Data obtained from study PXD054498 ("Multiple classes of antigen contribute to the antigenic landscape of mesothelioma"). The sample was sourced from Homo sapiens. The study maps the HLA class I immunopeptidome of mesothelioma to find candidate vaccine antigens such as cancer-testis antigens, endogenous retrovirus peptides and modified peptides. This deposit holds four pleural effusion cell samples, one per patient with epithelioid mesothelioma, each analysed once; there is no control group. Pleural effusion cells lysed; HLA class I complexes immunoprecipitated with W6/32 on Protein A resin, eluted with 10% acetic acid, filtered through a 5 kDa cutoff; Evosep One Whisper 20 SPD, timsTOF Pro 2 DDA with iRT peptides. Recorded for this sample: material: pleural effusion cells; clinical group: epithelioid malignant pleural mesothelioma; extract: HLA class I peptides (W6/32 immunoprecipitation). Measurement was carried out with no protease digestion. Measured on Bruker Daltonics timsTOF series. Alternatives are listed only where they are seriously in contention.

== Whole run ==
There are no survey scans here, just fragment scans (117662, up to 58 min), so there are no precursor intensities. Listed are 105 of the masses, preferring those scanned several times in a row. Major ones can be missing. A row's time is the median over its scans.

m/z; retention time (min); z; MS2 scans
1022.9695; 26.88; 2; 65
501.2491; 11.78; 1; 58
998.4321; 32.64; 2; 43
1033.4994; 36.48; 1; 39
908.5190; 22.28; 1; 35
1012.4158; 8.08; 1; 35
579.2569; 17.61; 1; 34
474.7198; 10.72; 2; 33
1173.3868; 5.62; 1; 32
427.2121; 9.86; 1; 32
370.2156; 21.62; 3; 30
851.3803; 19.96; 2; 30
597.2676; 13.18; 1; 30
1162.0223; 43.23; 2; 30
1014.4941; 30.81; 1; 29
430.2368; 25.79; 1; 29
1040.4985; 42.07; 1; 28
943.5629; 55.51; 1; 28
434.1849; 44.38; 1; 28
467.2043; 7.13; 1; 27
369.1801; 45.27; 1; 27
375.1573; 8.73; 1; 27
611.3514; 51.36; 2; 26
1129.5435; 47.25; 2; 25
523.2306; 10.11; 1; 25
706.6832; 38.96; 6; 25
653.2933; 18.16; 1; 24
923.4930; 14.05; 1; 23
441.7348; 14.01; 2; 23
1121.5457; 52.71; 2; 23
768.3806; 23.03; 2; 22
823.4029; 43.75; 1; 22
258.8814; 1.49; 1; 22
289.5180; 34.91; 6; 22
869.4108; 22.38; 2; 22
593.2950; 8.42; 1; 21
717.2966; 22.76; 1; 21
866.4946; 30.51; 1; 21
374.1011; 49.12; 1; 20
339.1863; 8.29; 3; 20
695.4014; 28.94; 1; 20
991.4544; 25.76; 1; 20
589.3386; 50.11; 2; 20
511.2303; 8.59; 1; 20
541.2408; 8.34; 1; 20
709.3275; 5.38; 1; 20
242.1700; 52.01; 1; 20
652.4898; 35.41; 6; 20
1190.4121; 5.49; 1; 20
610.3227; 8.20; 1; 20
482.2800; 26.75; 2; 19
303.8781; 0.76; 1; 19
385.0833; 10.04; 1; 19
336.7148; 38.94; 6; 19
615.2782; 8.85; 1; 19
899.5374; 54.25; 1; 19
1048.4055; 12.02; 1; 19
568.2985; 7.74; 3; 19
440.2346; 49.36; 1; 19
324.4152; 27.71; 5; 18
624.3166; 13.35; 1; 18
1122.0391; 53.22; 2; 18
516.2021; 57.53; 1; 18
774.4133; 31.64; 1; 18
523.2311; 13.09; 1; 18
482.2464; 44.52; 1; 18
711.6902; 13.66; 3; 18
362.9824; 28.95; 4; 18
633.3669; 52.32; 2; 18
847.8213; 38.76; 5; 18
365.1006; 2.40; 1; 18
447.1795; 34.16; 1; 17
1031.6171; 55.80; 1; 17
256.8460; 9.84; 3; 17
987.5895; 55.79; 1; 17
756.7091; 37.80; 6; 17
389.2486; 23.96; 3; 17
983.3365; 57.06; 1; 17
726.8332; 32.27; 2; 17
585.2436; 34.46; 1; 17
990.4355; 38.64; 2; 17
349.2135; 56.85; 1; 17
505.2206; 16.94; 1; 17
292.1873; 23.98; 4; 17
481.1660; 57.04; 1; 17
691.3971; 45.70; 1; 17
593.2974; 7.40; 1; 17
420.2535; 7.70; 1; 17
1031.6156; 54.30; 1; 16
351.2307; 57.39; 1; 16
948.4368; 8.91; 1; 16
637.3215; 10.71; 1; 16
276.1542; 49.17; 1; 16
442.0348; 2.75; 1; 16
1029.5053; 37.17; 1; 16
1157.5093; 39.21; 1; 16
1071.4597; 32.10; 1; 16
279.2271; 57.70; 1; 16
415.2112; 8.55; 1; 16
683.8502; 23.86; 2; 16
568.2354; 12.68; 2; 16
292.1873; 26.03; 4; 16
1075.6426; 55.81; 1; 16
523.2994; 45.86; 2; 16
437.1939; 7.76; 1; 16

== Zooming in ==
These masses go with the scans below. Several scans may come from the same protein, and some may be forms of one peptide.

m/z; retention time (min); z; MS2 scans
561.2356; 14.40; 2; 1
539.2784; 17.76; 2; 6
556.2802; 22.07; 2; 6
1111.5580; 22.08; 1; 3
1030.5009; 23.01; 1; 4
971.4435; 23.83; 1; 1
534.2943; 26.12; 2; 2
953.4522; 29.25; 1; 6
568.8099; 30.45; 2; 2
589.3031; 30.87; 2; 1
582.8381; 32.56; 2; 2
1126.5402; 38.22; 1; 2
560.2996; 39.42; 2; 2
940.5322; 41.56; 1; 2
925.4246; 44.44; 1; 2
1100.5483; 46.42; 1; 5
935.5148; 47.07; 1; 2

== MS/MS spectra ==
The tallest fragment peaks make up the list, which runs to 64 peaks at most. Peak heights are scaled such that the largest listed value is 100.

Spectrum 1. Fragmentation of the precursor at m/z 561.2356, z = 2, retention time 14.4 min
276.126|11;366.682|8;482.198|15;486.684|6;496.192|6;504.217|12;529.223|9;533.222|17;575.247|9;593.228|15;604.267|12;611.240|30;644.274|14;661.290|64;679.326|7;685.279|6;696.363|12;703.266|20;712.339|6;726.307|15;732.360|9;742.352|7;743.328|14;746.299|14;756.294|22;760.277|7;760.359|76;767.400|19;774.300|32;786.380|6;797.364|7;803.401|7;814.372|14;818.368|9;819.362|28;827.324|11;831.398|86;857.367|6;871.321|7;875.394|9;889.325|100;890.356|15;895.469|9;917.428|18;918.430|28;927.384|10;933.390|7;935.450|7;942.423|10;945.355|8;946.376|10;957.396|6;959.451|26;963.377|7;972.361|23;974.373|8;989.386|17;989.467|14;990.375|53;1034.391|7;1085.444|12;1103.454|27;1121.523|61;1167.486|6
Marked peaks:
482.198 b5
486.684 b9-H2O²⁺
593.228 b6-H2O
611.240 b6
746.299 a7
756.294 b7-H2O
774.300 b7
871.321 b8-H2O
889.325 b8
972.361 b9-H2O
990.375 b9
Peptide matches: {"GEHGTEYDTL": "near certain"}
Protein: U5 small nuclear ribonucleoprotein TSSC4 (TSSC4, Q9Y5U2)

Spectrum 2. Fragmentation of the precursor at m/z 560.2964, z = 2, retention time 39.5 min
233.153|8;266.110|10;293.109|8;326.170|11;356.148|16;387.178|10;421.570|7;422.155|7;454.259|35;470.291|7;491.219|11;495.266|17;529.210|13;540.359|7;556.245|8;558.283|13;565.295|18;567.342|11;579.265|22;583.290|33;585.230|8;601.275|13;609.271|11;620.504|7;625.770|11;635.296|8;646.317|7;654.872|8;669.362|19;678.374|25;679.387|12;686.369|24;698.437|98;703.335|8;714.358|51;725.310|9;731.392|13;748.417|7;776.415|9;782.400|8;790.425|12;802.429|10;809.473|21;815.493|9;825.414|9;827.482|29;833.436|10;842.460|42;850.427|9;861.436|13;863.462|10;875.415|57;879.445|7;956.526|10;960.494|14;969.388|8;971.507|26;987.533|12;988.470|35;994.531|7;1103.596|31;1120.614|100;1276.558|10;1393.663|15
Marked peaks:
293.109 b2
356.148 internal-EEP
422.155 b3
454.259 internal-PLKD
470.291 y4-H2O
567.342 internal-PLKDI
698.437 y6
809.473 y7-H2O
827.482 y7
875.415 b7
956.526 y8
960.494 a8
988.470 b8
Peptide matches: {"YEEPLKDIL": "near certain"}
Protein: Zinc finger protein 654 (ZNF654, Q8IZM8)

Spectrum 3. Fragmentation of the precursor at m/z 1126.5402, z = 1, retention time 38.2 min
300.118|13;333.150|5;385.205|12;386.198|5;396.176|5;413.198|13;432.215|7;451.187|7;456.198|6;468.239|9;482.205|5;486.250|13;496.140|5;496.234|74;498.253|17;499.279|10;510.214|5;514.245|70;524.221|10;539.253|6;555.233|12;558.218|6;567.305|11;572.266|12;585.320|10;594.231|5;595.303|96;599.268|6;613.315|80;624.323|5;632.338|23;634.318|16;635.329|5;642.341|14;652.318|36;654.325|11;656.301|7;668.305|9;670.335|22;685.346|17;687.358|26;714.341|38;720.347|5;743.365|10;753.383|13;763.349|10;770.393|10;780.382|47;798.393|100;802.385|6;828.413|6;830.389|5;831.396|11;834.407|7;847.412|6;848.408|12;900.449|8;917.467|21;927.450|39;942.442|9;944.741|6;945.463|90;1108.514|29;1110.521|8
Marked peaks:
300.118 b3
333.150 internal-GQF
385.205 a4
386.198 internal-TVGQ
413.198 b4
432.215 internal-VGQF
486.250 a5
496.234 b5-H2O
514.245 b5
585.320 a6
595.303 b6-H2O
613.315 b6
642.341 a7
652.318 b7-H2O
670.335 b7
714.341 y6
770.393 a8
780.382 b8-H2O
798.393 b8
917.467 a9
927.450 b9-H2O
942.442 y8
945.463 b9
1108.514 precursor-H2O
Peptide matches: {"PSDLTVGQFY": "near certain"}
Protein: Gamma-aminobutyric acid receptor-associated protein-like 1 (GABARAPL1, Q9H0R8) (or a close relative)

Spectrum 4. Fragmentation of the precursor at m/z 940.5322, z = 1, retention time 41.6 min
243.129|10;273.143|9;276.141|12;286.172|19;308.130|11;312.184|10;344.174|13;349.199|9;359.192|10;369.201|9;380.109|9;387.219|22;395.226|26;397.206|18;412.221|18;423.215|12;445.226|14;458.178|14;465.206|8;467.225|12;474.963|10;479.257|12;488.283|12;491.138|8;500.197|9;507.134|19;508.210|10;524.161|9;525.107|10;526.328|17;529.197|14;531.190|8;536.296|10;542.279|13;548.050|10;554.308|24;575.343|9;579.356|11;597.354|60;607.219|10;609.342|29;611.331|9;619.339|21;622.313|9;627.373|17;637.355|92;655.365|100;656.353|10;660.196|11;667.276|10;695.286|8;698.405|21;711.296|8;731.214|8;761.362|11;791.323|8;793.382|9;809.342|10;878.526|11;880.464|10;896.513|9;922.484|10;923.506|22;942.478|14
Marked peaks:
243.129 b2
286.172 y3
312.184 internal-TPL
344.174 b3
369.201 y4-H2O
387.219 y4
423.215 b4-H2O
536.296 b5-H2O
554.308 b5
579.356 y6-H2O
597.354 y6
637.355 b6-H2O
655.365 b6
698.405 y7
922.484 precursor-H2O
923.506 precursor-NH3
Peptide matches: {"LETPLTPGL": "near certain"}
Protein: Butyrophilin subfamily 3 member A3 (BTN3A3, O00478)

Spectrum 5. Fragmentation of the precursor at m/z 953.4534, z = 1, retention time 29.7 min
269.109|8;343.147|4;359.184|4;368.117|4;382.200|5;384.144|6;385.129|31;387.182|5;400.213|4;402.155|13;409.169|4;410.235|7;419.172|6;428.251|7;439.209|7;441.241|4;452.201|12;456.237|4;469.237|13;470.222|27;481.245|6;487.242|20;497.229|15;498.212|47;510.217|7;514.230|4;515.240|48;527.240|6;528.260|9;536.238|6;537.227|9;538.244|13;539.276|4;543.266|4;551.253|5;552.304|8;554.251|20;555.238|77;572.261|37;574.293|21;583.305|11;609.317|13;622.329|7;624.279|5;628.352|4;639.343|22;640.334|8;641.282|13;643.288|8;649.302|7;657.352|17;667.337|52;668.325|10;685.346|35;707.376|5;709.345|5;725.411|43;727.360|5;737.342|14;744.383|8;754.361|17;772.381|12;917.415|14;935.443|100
Marked peaks:
269.109 y2
382.200 y3
384.144 b4-H2O
385.129 b4-NH3
387.182 internal-TDGL
402.155 b4
439.209 y4
487.242 a5
497.229 b5-H2O
498.212 b5-NH3
515.240 b5
552.304 y5
554.251 b6-H2O
555.238 b6-NH3
572.261 b6
609.317 y6
657.352 a7
667.337 b7-H2O
668.325 b7-NH3
685.346 b7
744.383 a8
754.361 b8-H2O
772.381 b8
935.443 precursor-H2O
Peptide matches: {"QTDGLGLSY": "near certain"}
Protein: Gelsolin (GSN, P06396)

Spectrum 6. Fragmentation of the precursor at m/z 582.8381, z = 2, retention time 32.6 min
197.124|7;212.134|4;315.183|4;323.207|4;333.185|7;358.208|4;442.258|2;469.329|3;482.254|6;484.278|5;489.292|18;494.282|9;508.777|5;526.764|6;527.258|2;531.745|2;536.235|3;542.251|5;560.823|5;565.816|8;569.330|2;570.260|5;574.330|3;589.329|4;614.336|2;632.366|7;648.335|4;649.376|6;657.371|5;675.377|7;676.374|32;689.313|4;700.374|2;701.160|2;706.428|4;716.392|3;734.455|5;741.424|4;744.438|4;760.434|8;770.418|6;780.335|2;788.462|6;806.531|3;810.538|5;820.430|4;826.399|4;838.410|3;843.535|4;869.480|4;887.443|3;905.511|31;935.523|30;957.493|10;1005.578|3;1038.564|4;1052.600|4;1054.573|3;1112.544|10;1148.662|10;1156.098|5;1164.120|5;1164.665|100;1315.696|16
Marked peaks:
212.134 b2-H2O
358.208 internal-KTQ
489.292 y4
508.777 b8-NH3²⁺
574.330 precursor-NH3²⁺
657.371 y5-H2O
675.377 y5
676.374 b5
788.462 y6
905.511 b7
935.523 y7
1164.665 precursor
Peptide matches: {"KTFLWKTQL": "near certain"}
Protein: Zinc finger protein 90 homolog (ZFP90, Q8TF47)

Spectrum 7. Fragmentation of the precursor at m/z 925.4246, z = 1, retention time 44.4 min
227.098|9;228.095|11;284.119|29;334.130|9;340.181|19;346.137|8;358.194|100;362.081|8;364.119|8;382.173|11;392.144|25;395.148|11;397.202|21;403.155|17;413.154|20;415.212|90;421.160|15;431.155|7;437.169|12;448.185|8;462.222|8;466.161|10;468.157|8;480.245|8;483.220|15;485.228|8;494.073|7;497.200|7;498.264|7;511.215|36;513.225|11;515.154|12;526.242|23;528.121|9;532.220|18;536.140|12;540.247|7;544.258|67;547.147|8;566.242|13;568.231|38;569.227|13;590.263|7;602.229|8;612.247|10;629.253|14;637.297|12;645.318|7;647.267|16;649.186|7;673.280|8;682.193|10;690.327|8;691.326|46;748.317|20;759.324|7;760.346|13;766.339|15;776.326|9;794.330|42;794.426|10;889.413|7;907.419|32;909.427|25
Marked peaks:
227.098 internal-PE
284.119 internal-EGP
340.181 y3-H2O
358.194 y3
382.173 b3
397.202 y4-H2O
415.212 y4
483.220 a4
511.215 b4
526.242 y5-H2O
540.247 a5
544.258 y5
568.231 b5
569.227 b5 isotope
691.326 y6
760.346 y7-H2O
766.339 a7
776.326 b7-H2O
794.330 b7
907.419 precursor-H2O
Peptide matches: {"FSFEGPEI": "near certain"}
Protein: Nucleosome assembly protein 1-like 4 (NAP1L4, Q99733)

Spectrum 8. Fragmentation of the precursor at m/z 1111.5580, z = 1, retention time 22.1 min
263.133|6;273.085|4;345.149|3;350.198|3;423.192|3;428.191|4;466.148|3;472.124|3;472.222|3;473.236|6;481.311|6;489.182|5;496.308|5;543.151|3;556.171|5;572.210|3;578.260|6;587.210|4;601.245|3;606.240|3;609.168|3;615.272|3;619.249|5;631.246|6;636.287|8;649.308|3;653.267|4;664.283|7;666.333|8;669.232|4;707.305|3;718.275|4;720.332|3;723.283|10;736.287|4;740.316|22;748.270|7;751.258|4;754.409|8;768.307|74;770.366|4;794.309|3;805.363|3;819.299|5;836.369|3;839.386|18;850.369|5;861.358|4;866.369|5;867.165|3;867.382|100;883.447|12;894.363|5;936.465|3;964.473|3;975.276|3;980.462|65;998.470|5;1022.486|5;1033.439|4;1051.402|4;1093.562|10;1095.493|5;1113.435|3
Marked peaks:
423.192 internal-GEHV
481.311 y4
631.246 b6
740.316 a7
754.409 y7
768.307 b7
839.386 a8
867.382 b8
883.447 y8
980.462 b9
1093.562 precursor-H2O
Peptide matches: {"VEESGEHVIL": "near certain"}
Protein: 116 kDa U5 small nuclear ribonucleoprotein component (EFTUD2, Q15029)

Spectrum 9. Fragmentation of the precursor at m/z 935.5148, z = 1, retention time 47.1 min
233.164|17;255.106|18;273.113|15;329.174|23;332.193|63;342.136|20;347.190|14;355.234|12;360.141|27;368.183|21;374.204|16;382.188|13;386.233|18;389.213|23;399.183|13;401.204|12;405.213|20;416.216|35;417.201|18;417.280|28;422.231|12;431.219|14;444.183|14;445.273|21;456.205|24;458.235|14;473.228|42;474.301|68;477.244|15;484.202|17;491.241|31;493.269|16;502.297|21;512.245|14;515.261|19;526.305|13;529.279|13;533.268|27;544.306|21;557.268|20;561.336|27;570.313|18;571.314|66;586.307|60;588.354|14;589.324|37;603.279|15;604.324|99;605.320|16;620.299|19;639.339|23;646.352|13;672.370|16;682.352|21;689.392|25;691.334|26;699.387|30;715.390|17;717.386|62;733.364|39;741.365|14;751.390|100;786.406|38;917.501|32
Marked peaks:
255.106 internal-GSQ-H2O
273.113 internal-GSQ
329.174 y3-H2O
332.193 b3
347.190 y3
389.213 internal-AFLG
405.213 internal-FLGS
416.216 y4-H2O
417.280 a4
445.273 b4
473.228 y5-H2O
474.301 a5
491.241 y5
502.297 b5
561.336 a6
571.314 b6-H2O
589.324 b6
604.324 y6
605.320 y6 isotope
689.392 a7
717.386 b7
751.390 y7
786.406 b8-H2O
917.501 precursor-H2O
Peptide matches: {"LAFLGSQSL": "likely", "LFAIGSQLS": "long shot"}
Protein: U5 small nuclear ribonucleoprotein TSSC4 (TSSC4, Q9Y5U2), if the peptide is right

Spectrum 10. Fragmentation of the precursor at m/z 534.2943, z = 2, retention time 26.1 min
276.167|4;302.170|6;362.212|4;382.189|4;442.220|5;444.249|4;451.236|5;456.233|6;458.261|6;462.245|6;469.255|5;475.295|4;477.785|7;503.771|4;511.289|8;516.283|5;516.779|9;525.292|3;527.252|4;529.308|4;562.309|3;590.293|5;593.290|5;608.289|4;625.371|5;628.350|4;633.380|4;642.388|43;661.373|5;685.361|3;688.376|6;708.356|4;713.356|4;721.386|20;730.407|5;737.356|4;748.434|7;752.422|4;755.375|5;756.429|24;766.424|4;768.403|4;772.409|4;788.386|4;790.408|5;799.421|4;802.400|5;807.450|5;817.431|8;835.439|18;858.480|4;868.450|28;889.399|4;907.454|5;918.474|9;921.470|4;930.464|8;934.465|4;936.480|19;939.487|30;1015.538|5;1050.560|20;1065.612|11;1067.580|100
Marked peaks:
302.170 y3-H2O
458.261 b4-NH3
462.245 internal-FKW
475.295 b4
525.292 precursor-H2O²⁺
593.290 y5
633.380 a5
661.373 b5
721.386 y6
730.407 b6-H2O
807.450 a7
817.431 b7-H2O
835.439 b7
868.450 y7
918.474 b8-H2O
921.470 y8-H2O
936.480 b8
939.487 y8
1067.580 precursor
Peptide matches: {"KAFKWSSTL": "near certain"}
Protein: Zinc finger protein 43 (ZNF43, P17038) (or a close relative)

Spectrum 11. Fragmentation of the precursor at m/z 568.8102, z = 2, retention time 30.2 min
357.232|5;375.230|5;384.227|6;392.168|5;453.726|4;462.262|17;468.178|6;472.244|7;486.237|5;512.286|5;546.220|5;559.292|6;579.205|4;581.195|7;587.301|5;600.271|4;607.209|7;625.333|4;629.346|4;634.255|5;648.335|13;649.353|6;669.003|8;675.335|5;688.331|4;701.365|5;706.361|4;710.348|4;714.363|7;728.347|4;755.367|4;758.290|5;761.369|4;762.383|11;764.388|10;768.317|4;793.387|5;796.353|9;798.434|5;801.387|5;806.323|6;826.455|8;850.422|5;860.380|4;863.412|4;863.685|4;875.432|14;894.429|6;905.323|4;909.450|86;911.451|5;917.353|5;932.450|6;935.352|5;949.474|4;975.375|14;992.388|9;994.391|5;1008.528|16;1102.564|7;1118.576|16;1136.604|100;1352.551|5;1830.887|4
Marked peaks:
357.232 b3-H2O
375.230 b3
462.262 y4
472.244 b4-NH3
648.335 y5
675.335 b5
762.383 b6
909.450 y7
1008.528 y8
1136.604 precursor
Peptide matches: {"KVFNWSSRL": "near certain"}
Protein: Zinc finger protein 43 (ZNF43, P17038)

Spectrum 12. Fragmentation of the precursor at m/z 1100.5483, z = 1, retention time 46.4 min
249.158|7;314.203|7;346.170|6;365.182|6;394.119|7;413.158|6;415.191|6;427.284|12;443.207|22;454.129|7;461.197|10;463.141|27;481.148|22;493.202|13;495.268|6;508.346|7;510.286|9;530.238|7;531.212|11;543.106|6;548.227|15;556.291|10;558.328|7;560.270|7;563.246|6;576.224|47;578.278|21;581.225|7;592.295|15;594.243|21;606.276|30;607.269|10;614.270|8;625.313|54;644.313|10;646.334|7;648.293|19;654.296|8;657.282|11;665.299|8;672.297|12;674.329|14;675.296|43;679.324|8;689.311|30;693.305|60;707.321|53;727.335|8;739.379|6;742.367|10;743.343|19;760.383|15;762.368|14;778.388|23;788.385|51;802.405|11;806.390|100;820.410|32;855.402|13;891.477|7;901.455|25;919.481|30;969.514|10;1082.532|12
Marked peaks:
314.203 internal-SLL
394.119 internal-DDY
443.207 b4
481.148 internal-DDYS
495.268 y4
578.278 a5
606.276 b5
607.269 b5 isotope
675.296 b6-H2O
693.305 b6
778.388 a7
788.385 b7-H2O
806.390 b7
891.477 a8
901.455 b8-H2O
919.481 b8
1082.532 precursor-H2O
Peptide matches: {"LVDDYSLLY": "very likely"}
Protein: Proline-serine-threonine phosphatase-interacting protein 2 (PSTPIP2, Q9H939)

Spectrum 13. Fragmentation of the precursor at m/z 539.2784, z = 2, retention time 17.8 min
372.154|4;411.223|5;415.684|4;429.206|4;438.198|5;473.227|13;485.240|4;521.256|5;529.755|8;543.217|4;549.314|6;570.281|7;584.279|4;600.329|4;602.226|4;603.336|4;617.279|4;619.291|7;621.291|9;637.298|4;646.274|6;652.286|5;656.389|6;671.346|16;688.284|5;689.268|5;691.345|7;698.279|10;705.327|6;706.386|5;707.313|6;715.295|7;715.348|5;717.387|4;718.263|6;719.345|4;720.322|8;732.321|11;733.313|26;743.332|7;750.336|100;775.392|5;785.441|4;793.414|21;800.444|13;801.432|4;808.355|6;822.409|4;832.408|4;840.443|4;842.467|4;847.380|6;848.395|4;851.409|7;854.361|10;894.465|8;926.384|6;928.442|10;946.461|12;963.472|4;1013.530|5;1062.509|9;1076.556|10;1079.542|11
Marked peaks:
570.281 b6
719.345 y7-H2O
720.322 y7-NH3
847.380 b8
848.395 b8 isotope
851.409 y8
928.442 b9-H2O
946.461 b9
Peptide matches: {"LLNDGGNYVL": "very likely"}
Protein: BMP-2-inducible protein kinase (BMP2K, Q9NSY1)

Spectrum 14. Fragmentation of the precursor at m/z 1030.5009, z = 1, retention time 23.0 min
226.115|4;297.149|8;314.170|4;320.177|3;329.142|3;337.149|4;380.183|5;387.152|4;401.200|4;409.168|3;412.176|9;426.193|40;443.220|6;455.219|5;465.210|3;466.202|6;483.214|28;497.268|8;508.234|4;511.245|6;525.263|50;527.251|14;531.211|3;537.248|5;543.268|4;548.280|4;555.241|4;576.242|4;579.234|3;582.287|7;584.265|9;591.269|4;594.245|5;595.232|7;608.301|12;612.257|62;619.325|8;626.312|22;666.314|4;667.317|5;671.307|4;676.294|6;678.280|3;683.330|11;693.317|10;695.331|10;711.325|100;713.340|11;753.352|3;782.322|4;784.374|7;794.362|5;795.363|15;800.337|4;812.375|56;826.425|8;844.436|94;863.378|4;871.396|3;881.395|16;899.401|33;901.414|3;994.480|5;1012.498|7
Marked peaks:
226.115 internal-PQ
297.149 internal-PQA
320.177 y3
329.142 internal-QAE
401.200 internal-AEVT
412.176 b4
426.193 internal-EPQA
455.219 a5
465.210 b5-H2O
483.214 b5
525.263 internal-PQAEV
548.280 y5
584.265 a6
594.245 b6-H2O
595.232 b6-NH3
612.257 b6
619.325 y6
626.312 internal-PQAEVT
683.330 a7
693.317 b7-H2O
711.325 b7
784.374 a8
794.362 b8-H2O
812.375 b8
826.425 y8-H2O
844.436 y8
871.396 a9
881.395 b9-H2O
899.401 b9
1012.498 precursor-H2O
Peptide matches: {"GEPQAEVTSL": "near certain"}
Protein: Butyrophilin subfamily 3 member A3 (BTN3A3, O00478)

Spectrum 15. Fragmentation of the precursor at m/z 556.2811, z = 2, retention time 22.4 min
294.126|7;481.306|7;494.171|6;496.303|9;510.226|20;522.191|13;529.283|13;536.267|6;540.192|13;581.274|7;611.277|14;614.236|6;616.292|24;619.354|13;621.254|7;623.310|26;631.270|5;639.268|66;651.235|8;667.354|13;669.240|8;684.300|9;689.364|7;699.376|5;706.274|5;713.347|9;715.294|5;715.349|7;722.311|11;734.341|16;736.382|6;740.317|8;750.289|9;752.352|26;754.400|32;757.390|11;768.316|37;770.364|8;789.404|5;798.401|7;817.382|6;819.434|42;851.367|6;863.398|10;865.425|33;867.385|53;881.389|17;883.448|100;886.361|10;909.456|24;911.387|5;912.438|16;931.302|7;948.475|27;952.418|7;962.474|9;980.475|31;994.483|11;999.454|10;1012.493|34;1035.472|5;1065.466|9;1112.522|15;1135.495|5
The same neutral mass as scan 8, in a different charge state and at about the same time. The peaks in common include that scan's b7, b8, b9, y4, y7 and y8.
Marked peaks:
481.306 y4
631.270 b6
667.354 y6
736.382 y7-H2O
740.317 a7
750.289 b7-H2O
754.400 y7
768.316 b7
865.425 y8-H2O
867.385 b8
883.448 y8
962.474 b9-H2O
980.475 b9
994.483 y9-H2O
1012.493 y9
Peptide matches: {"VEESGEHVIL": "near certain"}
Protein: 116 kDa U5 small nuclear ribonucleoprotein component (EFTUD2, Q15029)

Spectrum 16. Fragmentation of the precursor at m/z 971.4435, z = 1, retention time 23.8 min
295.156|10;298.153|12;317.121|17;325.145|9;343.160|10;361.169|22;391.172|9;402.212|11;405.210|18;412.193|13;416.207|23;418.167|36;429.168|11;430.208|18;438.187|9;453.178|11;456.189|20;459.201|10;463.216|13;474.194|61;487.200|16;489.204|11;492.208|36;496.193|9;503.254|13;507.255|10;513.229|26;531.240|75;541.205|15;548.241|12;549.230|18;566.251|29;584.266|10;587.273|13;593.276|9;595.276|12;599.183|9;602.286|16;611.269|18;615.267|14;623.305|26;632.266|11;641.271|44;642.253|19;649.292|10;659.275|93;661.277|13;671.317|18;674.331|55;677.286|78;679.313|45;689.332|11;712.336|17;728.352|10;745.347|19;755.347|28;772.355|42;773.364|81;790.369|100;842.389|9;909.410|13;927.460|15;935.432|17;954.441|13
Marked peaks:
317.121 internal-MGQ
343.160 b4-H2O
361.169 b4
405.210 y3-H2O
418.167 internal-TMGQ
430.208 internal-MGQL
463.216 y4-NH3
474.194 b5-H2O
492.208 b5
549.230 b6
649.292 a7
659.275 b7-H2O
677.286 b7
772.355 b8-H2O
790.369 b8
Peptide matches: {"TSATMGQLY": "near certain"}
Protein: Gamma-aminobutyric acid receptor-associated protein-like 1 (GABARAPL1, Q9H0R8) (or a close relative)

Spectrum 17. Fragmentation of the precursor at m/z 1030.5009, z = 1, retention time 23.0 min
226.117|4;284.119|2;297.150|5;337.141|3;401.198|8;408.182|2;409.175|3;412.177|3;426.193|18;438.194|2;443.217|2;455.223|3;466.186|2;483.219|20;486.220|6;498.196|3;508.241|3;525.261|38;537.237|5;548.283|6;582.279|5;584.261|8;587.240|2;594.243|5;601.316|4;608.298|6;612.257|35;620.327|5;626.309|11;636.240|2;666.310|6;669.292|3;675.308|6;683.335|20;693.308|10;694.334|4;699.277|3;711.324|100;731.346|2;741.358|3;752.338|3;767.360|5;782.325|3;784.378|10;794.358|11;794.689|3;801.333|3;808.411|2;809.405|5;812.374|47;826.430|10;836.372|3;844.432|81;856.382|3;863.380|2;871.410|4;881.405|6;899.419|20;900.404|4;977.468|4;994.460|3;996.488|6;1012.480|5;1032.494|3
Same precursor as scan 14 and at about the same time. The peaks in common include scan 14's b4, b5, b6, b7, b8, b9, y5 and y8.
Marked peaks:
226.117 internal-PQ
284.119 b3
297.150 internal-PQA
401.198 internal-AEVT
412.177 b4
426.193 internal-EPQA
455.223 a5
466.186 b5-NH3
483.219 b5
525.261 internal-PQAEV
548.283 y5
584.261 a6
594.243 b6-H2O
601.316 y6-H2O
612.257 b6
626.309 internal-PQAEVT
683.335 a7
693.308 b7-H2O
711.324 b7
784.378 a8
794.358 b8-H2O
812.374 b8
826.430 y8-H2O
844.432 y8
871.410 a9
881.405 b9-H2O
899.419 b9
1012.480 precursor-H2O
Peptide matches: {"GEPQAEVTSL": "near certain"}
Protein: Butyrophilin subfamily 3 member A3 (BTN3A3, O00478)

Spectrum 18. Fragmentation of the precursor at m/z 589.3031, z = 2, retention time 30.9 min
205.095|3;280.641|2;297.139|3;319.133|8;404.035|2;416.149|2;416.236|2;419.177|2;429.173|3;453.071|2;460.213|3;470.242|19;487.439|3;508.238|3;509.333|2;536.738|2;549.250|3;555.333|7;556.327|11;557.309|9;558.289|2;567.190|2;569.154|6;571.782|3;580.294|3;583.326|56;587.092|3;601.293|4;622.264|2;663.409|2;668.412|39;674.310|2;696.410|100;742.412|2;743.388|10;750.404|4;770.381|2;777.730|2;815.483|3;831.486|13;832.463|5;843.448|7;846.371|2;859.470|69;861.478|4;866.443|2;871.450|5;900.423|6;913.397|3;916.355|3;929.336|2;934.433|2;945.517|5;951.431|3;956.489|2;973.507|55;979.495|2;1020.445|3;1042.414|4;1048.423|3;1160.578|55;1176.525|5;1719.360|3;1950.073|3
Marked peaks:
205.095 y1
319.133 y2
470.242 b4
555.333 a5
580.294 precursor-H2O²⁺
583.326 b5
668.412 a6
696.410 b6
831.486 a7
859.470 b7
945.517 a8
956.489 b8-NH3
973.507 b8
Peptide matches: {"RQGQIIYNW": "near certain"}
Protein: Gelsolin (GSN, P06396)

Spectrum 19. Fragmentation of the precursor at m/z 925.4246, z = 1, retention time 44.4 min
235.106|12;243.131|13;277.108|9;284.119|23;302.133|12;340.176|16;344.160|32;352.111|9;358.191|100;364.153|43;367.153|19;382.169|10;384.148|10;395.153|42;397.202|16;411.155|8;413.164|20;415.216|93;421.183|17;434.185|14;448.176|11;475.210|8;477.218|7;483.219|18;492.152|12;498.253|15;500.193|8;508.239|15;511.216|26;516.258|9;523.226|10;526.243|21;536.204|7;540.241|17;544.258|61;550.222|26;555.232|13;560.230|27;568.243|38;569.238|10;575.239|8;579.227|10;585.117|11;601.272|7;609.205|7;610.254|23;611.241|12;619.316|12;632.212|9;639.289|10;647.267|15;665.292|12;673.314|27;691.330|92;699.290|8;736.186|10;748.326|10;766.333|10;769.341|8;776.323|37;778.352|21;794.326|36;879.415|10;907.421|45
Same precursor as scan 7 and at about the same time. The peaks in common include that scan's b3, b4, b5, b7, y3, y4, y5 and y6.
Marked peaks:
235.106 b2
243.131 y2-H2O
284.119 internal-EGP
358.191 y3
364.153 internal-SFE
382.169 b3
397.202 y4-H2O
413.164 internal-EGPE
415.216 y4
483.219 a4
511.216 b4
526.243 y5-H2O
540.241 a5
544.258 y5
550.222 b5-H2O
568.243 b5
569.238 b5 isotope
647.267 b6-H2O
665.292 b6
673.314 y6-H2O
691.330 y6
766.333 a7
776.323 b7-H2O
778.352 y7
794.326 b7
907.421 precursor-H2O
Peptide matches: {"FSFEGPEI": "near certain"}
Protein: Nucleosome assembly protein 1-like 4 (NAP1L4, Q99733)

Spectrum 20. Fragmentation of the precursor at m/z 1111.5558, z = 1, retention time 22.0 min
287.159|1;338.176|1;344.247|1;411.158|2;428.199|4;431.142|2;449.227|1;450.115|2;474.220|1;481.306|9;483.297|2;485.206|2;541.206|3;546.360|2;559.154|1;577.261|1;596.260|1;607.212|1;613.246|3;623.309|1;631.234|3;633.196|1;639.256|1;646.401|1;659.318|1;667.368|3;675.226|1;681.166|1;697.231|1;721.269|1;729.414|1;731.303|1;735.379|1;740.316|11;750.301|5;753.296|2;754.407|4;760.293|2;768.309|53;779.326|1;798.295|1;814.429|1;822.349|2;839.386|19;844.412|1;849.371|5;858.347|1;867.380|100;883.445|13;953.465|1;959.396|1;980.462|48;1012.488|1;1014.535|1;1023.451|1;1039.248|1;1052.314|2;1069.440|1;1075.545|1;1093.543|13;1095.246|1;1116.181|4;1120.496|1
The same neutral mass as scan 15, in a different charge state and at about the same time. The peaks in common include scan 15's b7, b8, b9, y4, y6, y7, y8 and y9.
Marked peaks:
344.247 y3
411.158 internal-SGEH
481.306 y4
613.246 b6-H2O
631.234 b6
667.368 y6
740.316 a7
750.301 b7-H2O
754.407 y7
768.309 b7
839.386 a8
849.371 b8-H2O
867.380 b8
883.445 y8
980.462 b9
1012.488 y9
1093.543 precursor-H2O
Peptide matches: {"VEESGEHVIL": "near certain"}
Protein: 116 kDa U5 small nuclear ribonucleoprotein component (EFTUD2, Q15029)

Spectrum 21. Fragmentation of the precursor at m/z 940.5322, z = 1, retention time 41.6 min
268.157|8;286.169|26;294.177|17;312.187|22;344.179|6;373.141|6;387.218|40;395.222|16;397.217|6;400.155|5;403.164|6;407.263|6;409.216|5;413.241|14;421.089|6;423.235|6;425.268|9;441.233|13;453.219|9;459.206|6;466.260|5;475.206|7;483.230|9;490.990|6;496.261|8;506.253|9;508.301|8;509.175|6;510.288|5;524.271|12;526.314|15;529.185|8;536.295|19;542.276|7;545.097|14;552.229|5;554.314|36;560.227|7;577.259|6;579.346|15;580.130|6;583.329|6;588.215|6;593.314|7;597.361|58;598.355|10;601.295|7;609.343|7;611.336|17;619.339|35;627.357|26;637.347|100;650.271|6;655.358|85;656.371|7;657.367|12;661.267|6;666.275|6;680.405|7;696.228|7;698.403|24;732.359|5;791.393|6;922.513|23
The same precursor as scan 4 and at about the same time. Recurring here: that scan's b3, b5, b6, y3, y4, y6 and y7.
Marked peaks:
286.169 y3
294.177 internal-TPL-H2O
312.187 internal-TPL
344.179 b3
387.218 y4
413.241 a4
441.233 b4
466.260 internal-PLTPG
526.314 a5
536.295 b5-H2O
554.314 b5
579.346 y6-H2O
597.361 y6
598.355 y6 isotope
627.357 a6
637.347 b6-H2O
655.358 b6
656.371 b6 isotope
680.405 y7-H2O
698.403 y7
922.513 precursor-H2O
Peptide matches: {"LETPLTPGL": "near certain"}
Protein: Butyrophilin subfamily 3 member A3 (BTN3A3, O00478)

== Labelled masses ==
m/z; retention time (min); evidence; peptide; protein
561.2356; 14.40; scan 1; GEHGTEYDTL; TSSC4
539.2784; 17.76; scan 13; LLNDGGNYVL; BMP2K
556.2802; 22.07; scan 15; VEESGEHVIL; EFTUD2
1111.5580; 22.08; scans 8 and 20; VEESGEHVIL; EFTUD2
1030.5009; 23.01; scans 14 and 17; GEPQAEVTSL; BTN3A3
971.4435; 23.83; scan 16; TSATMGQLY; GABARAPL1 (or a close relative)
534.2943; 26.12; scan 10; KAFKWSSTL; ZNF43 (or a close relative)
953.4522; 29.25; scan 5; QTDGLGLSY; GSN
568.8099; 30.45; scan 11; KVFNWSSRL; ZNF43
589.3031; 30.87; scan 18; RQGQIIYNW; GSN
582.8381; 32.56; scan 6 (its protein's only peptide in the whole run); KTFLWKTQL; ZFP90 (rests on one peptide)
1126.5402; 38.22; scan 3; PSDLTVGQFY; GABARAPL1 (or a close relative)
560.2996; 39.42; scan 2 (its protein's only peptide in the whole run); YEEPLKDIL; ZNF654 (rests on one peptide)
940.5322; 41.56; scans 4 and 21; LETPLTPGL; BTN3A3
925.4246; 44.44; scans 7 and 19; FSFEGPEI; NAP1L4
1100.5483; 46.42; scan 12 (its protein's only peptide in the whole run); LVDDYSLLY; PSTPIP2 (rests on one peptide)
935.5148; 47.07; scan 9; LAFLGSQSL (uncertain); TSSC4, if the peptide is right

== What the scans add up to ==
- Scans 3 and 16: 2 peptides of Gamma-aminobutyric acid receptor-associated protein-like 1 (GABARAPL1, Q9H0R8). These scans cover residues 52-61 and 87-95 of its 117 residues. Each could also come from a close relative.
- Scans 4, 14, 17 and 21: 2 peptides of Butyrophilin subfamily 3 member A3 (BTN3A3, O00478). These scans cover residues 532-540 and 545-554 of its 584 residues.
- Scans 5 and 18: 2 peptides of Gelsolin (GSN, P06396). These scans cover residues 401-409 and 485-493 of its 782 residues.
- Scans 10 and 11: 2 peptides of Zinc finger protein 43 (ZNF43, P17038). These scans cover residues 237-245 and 657-665 of its 809 residues. 1 of the peptides could also come from a close relative.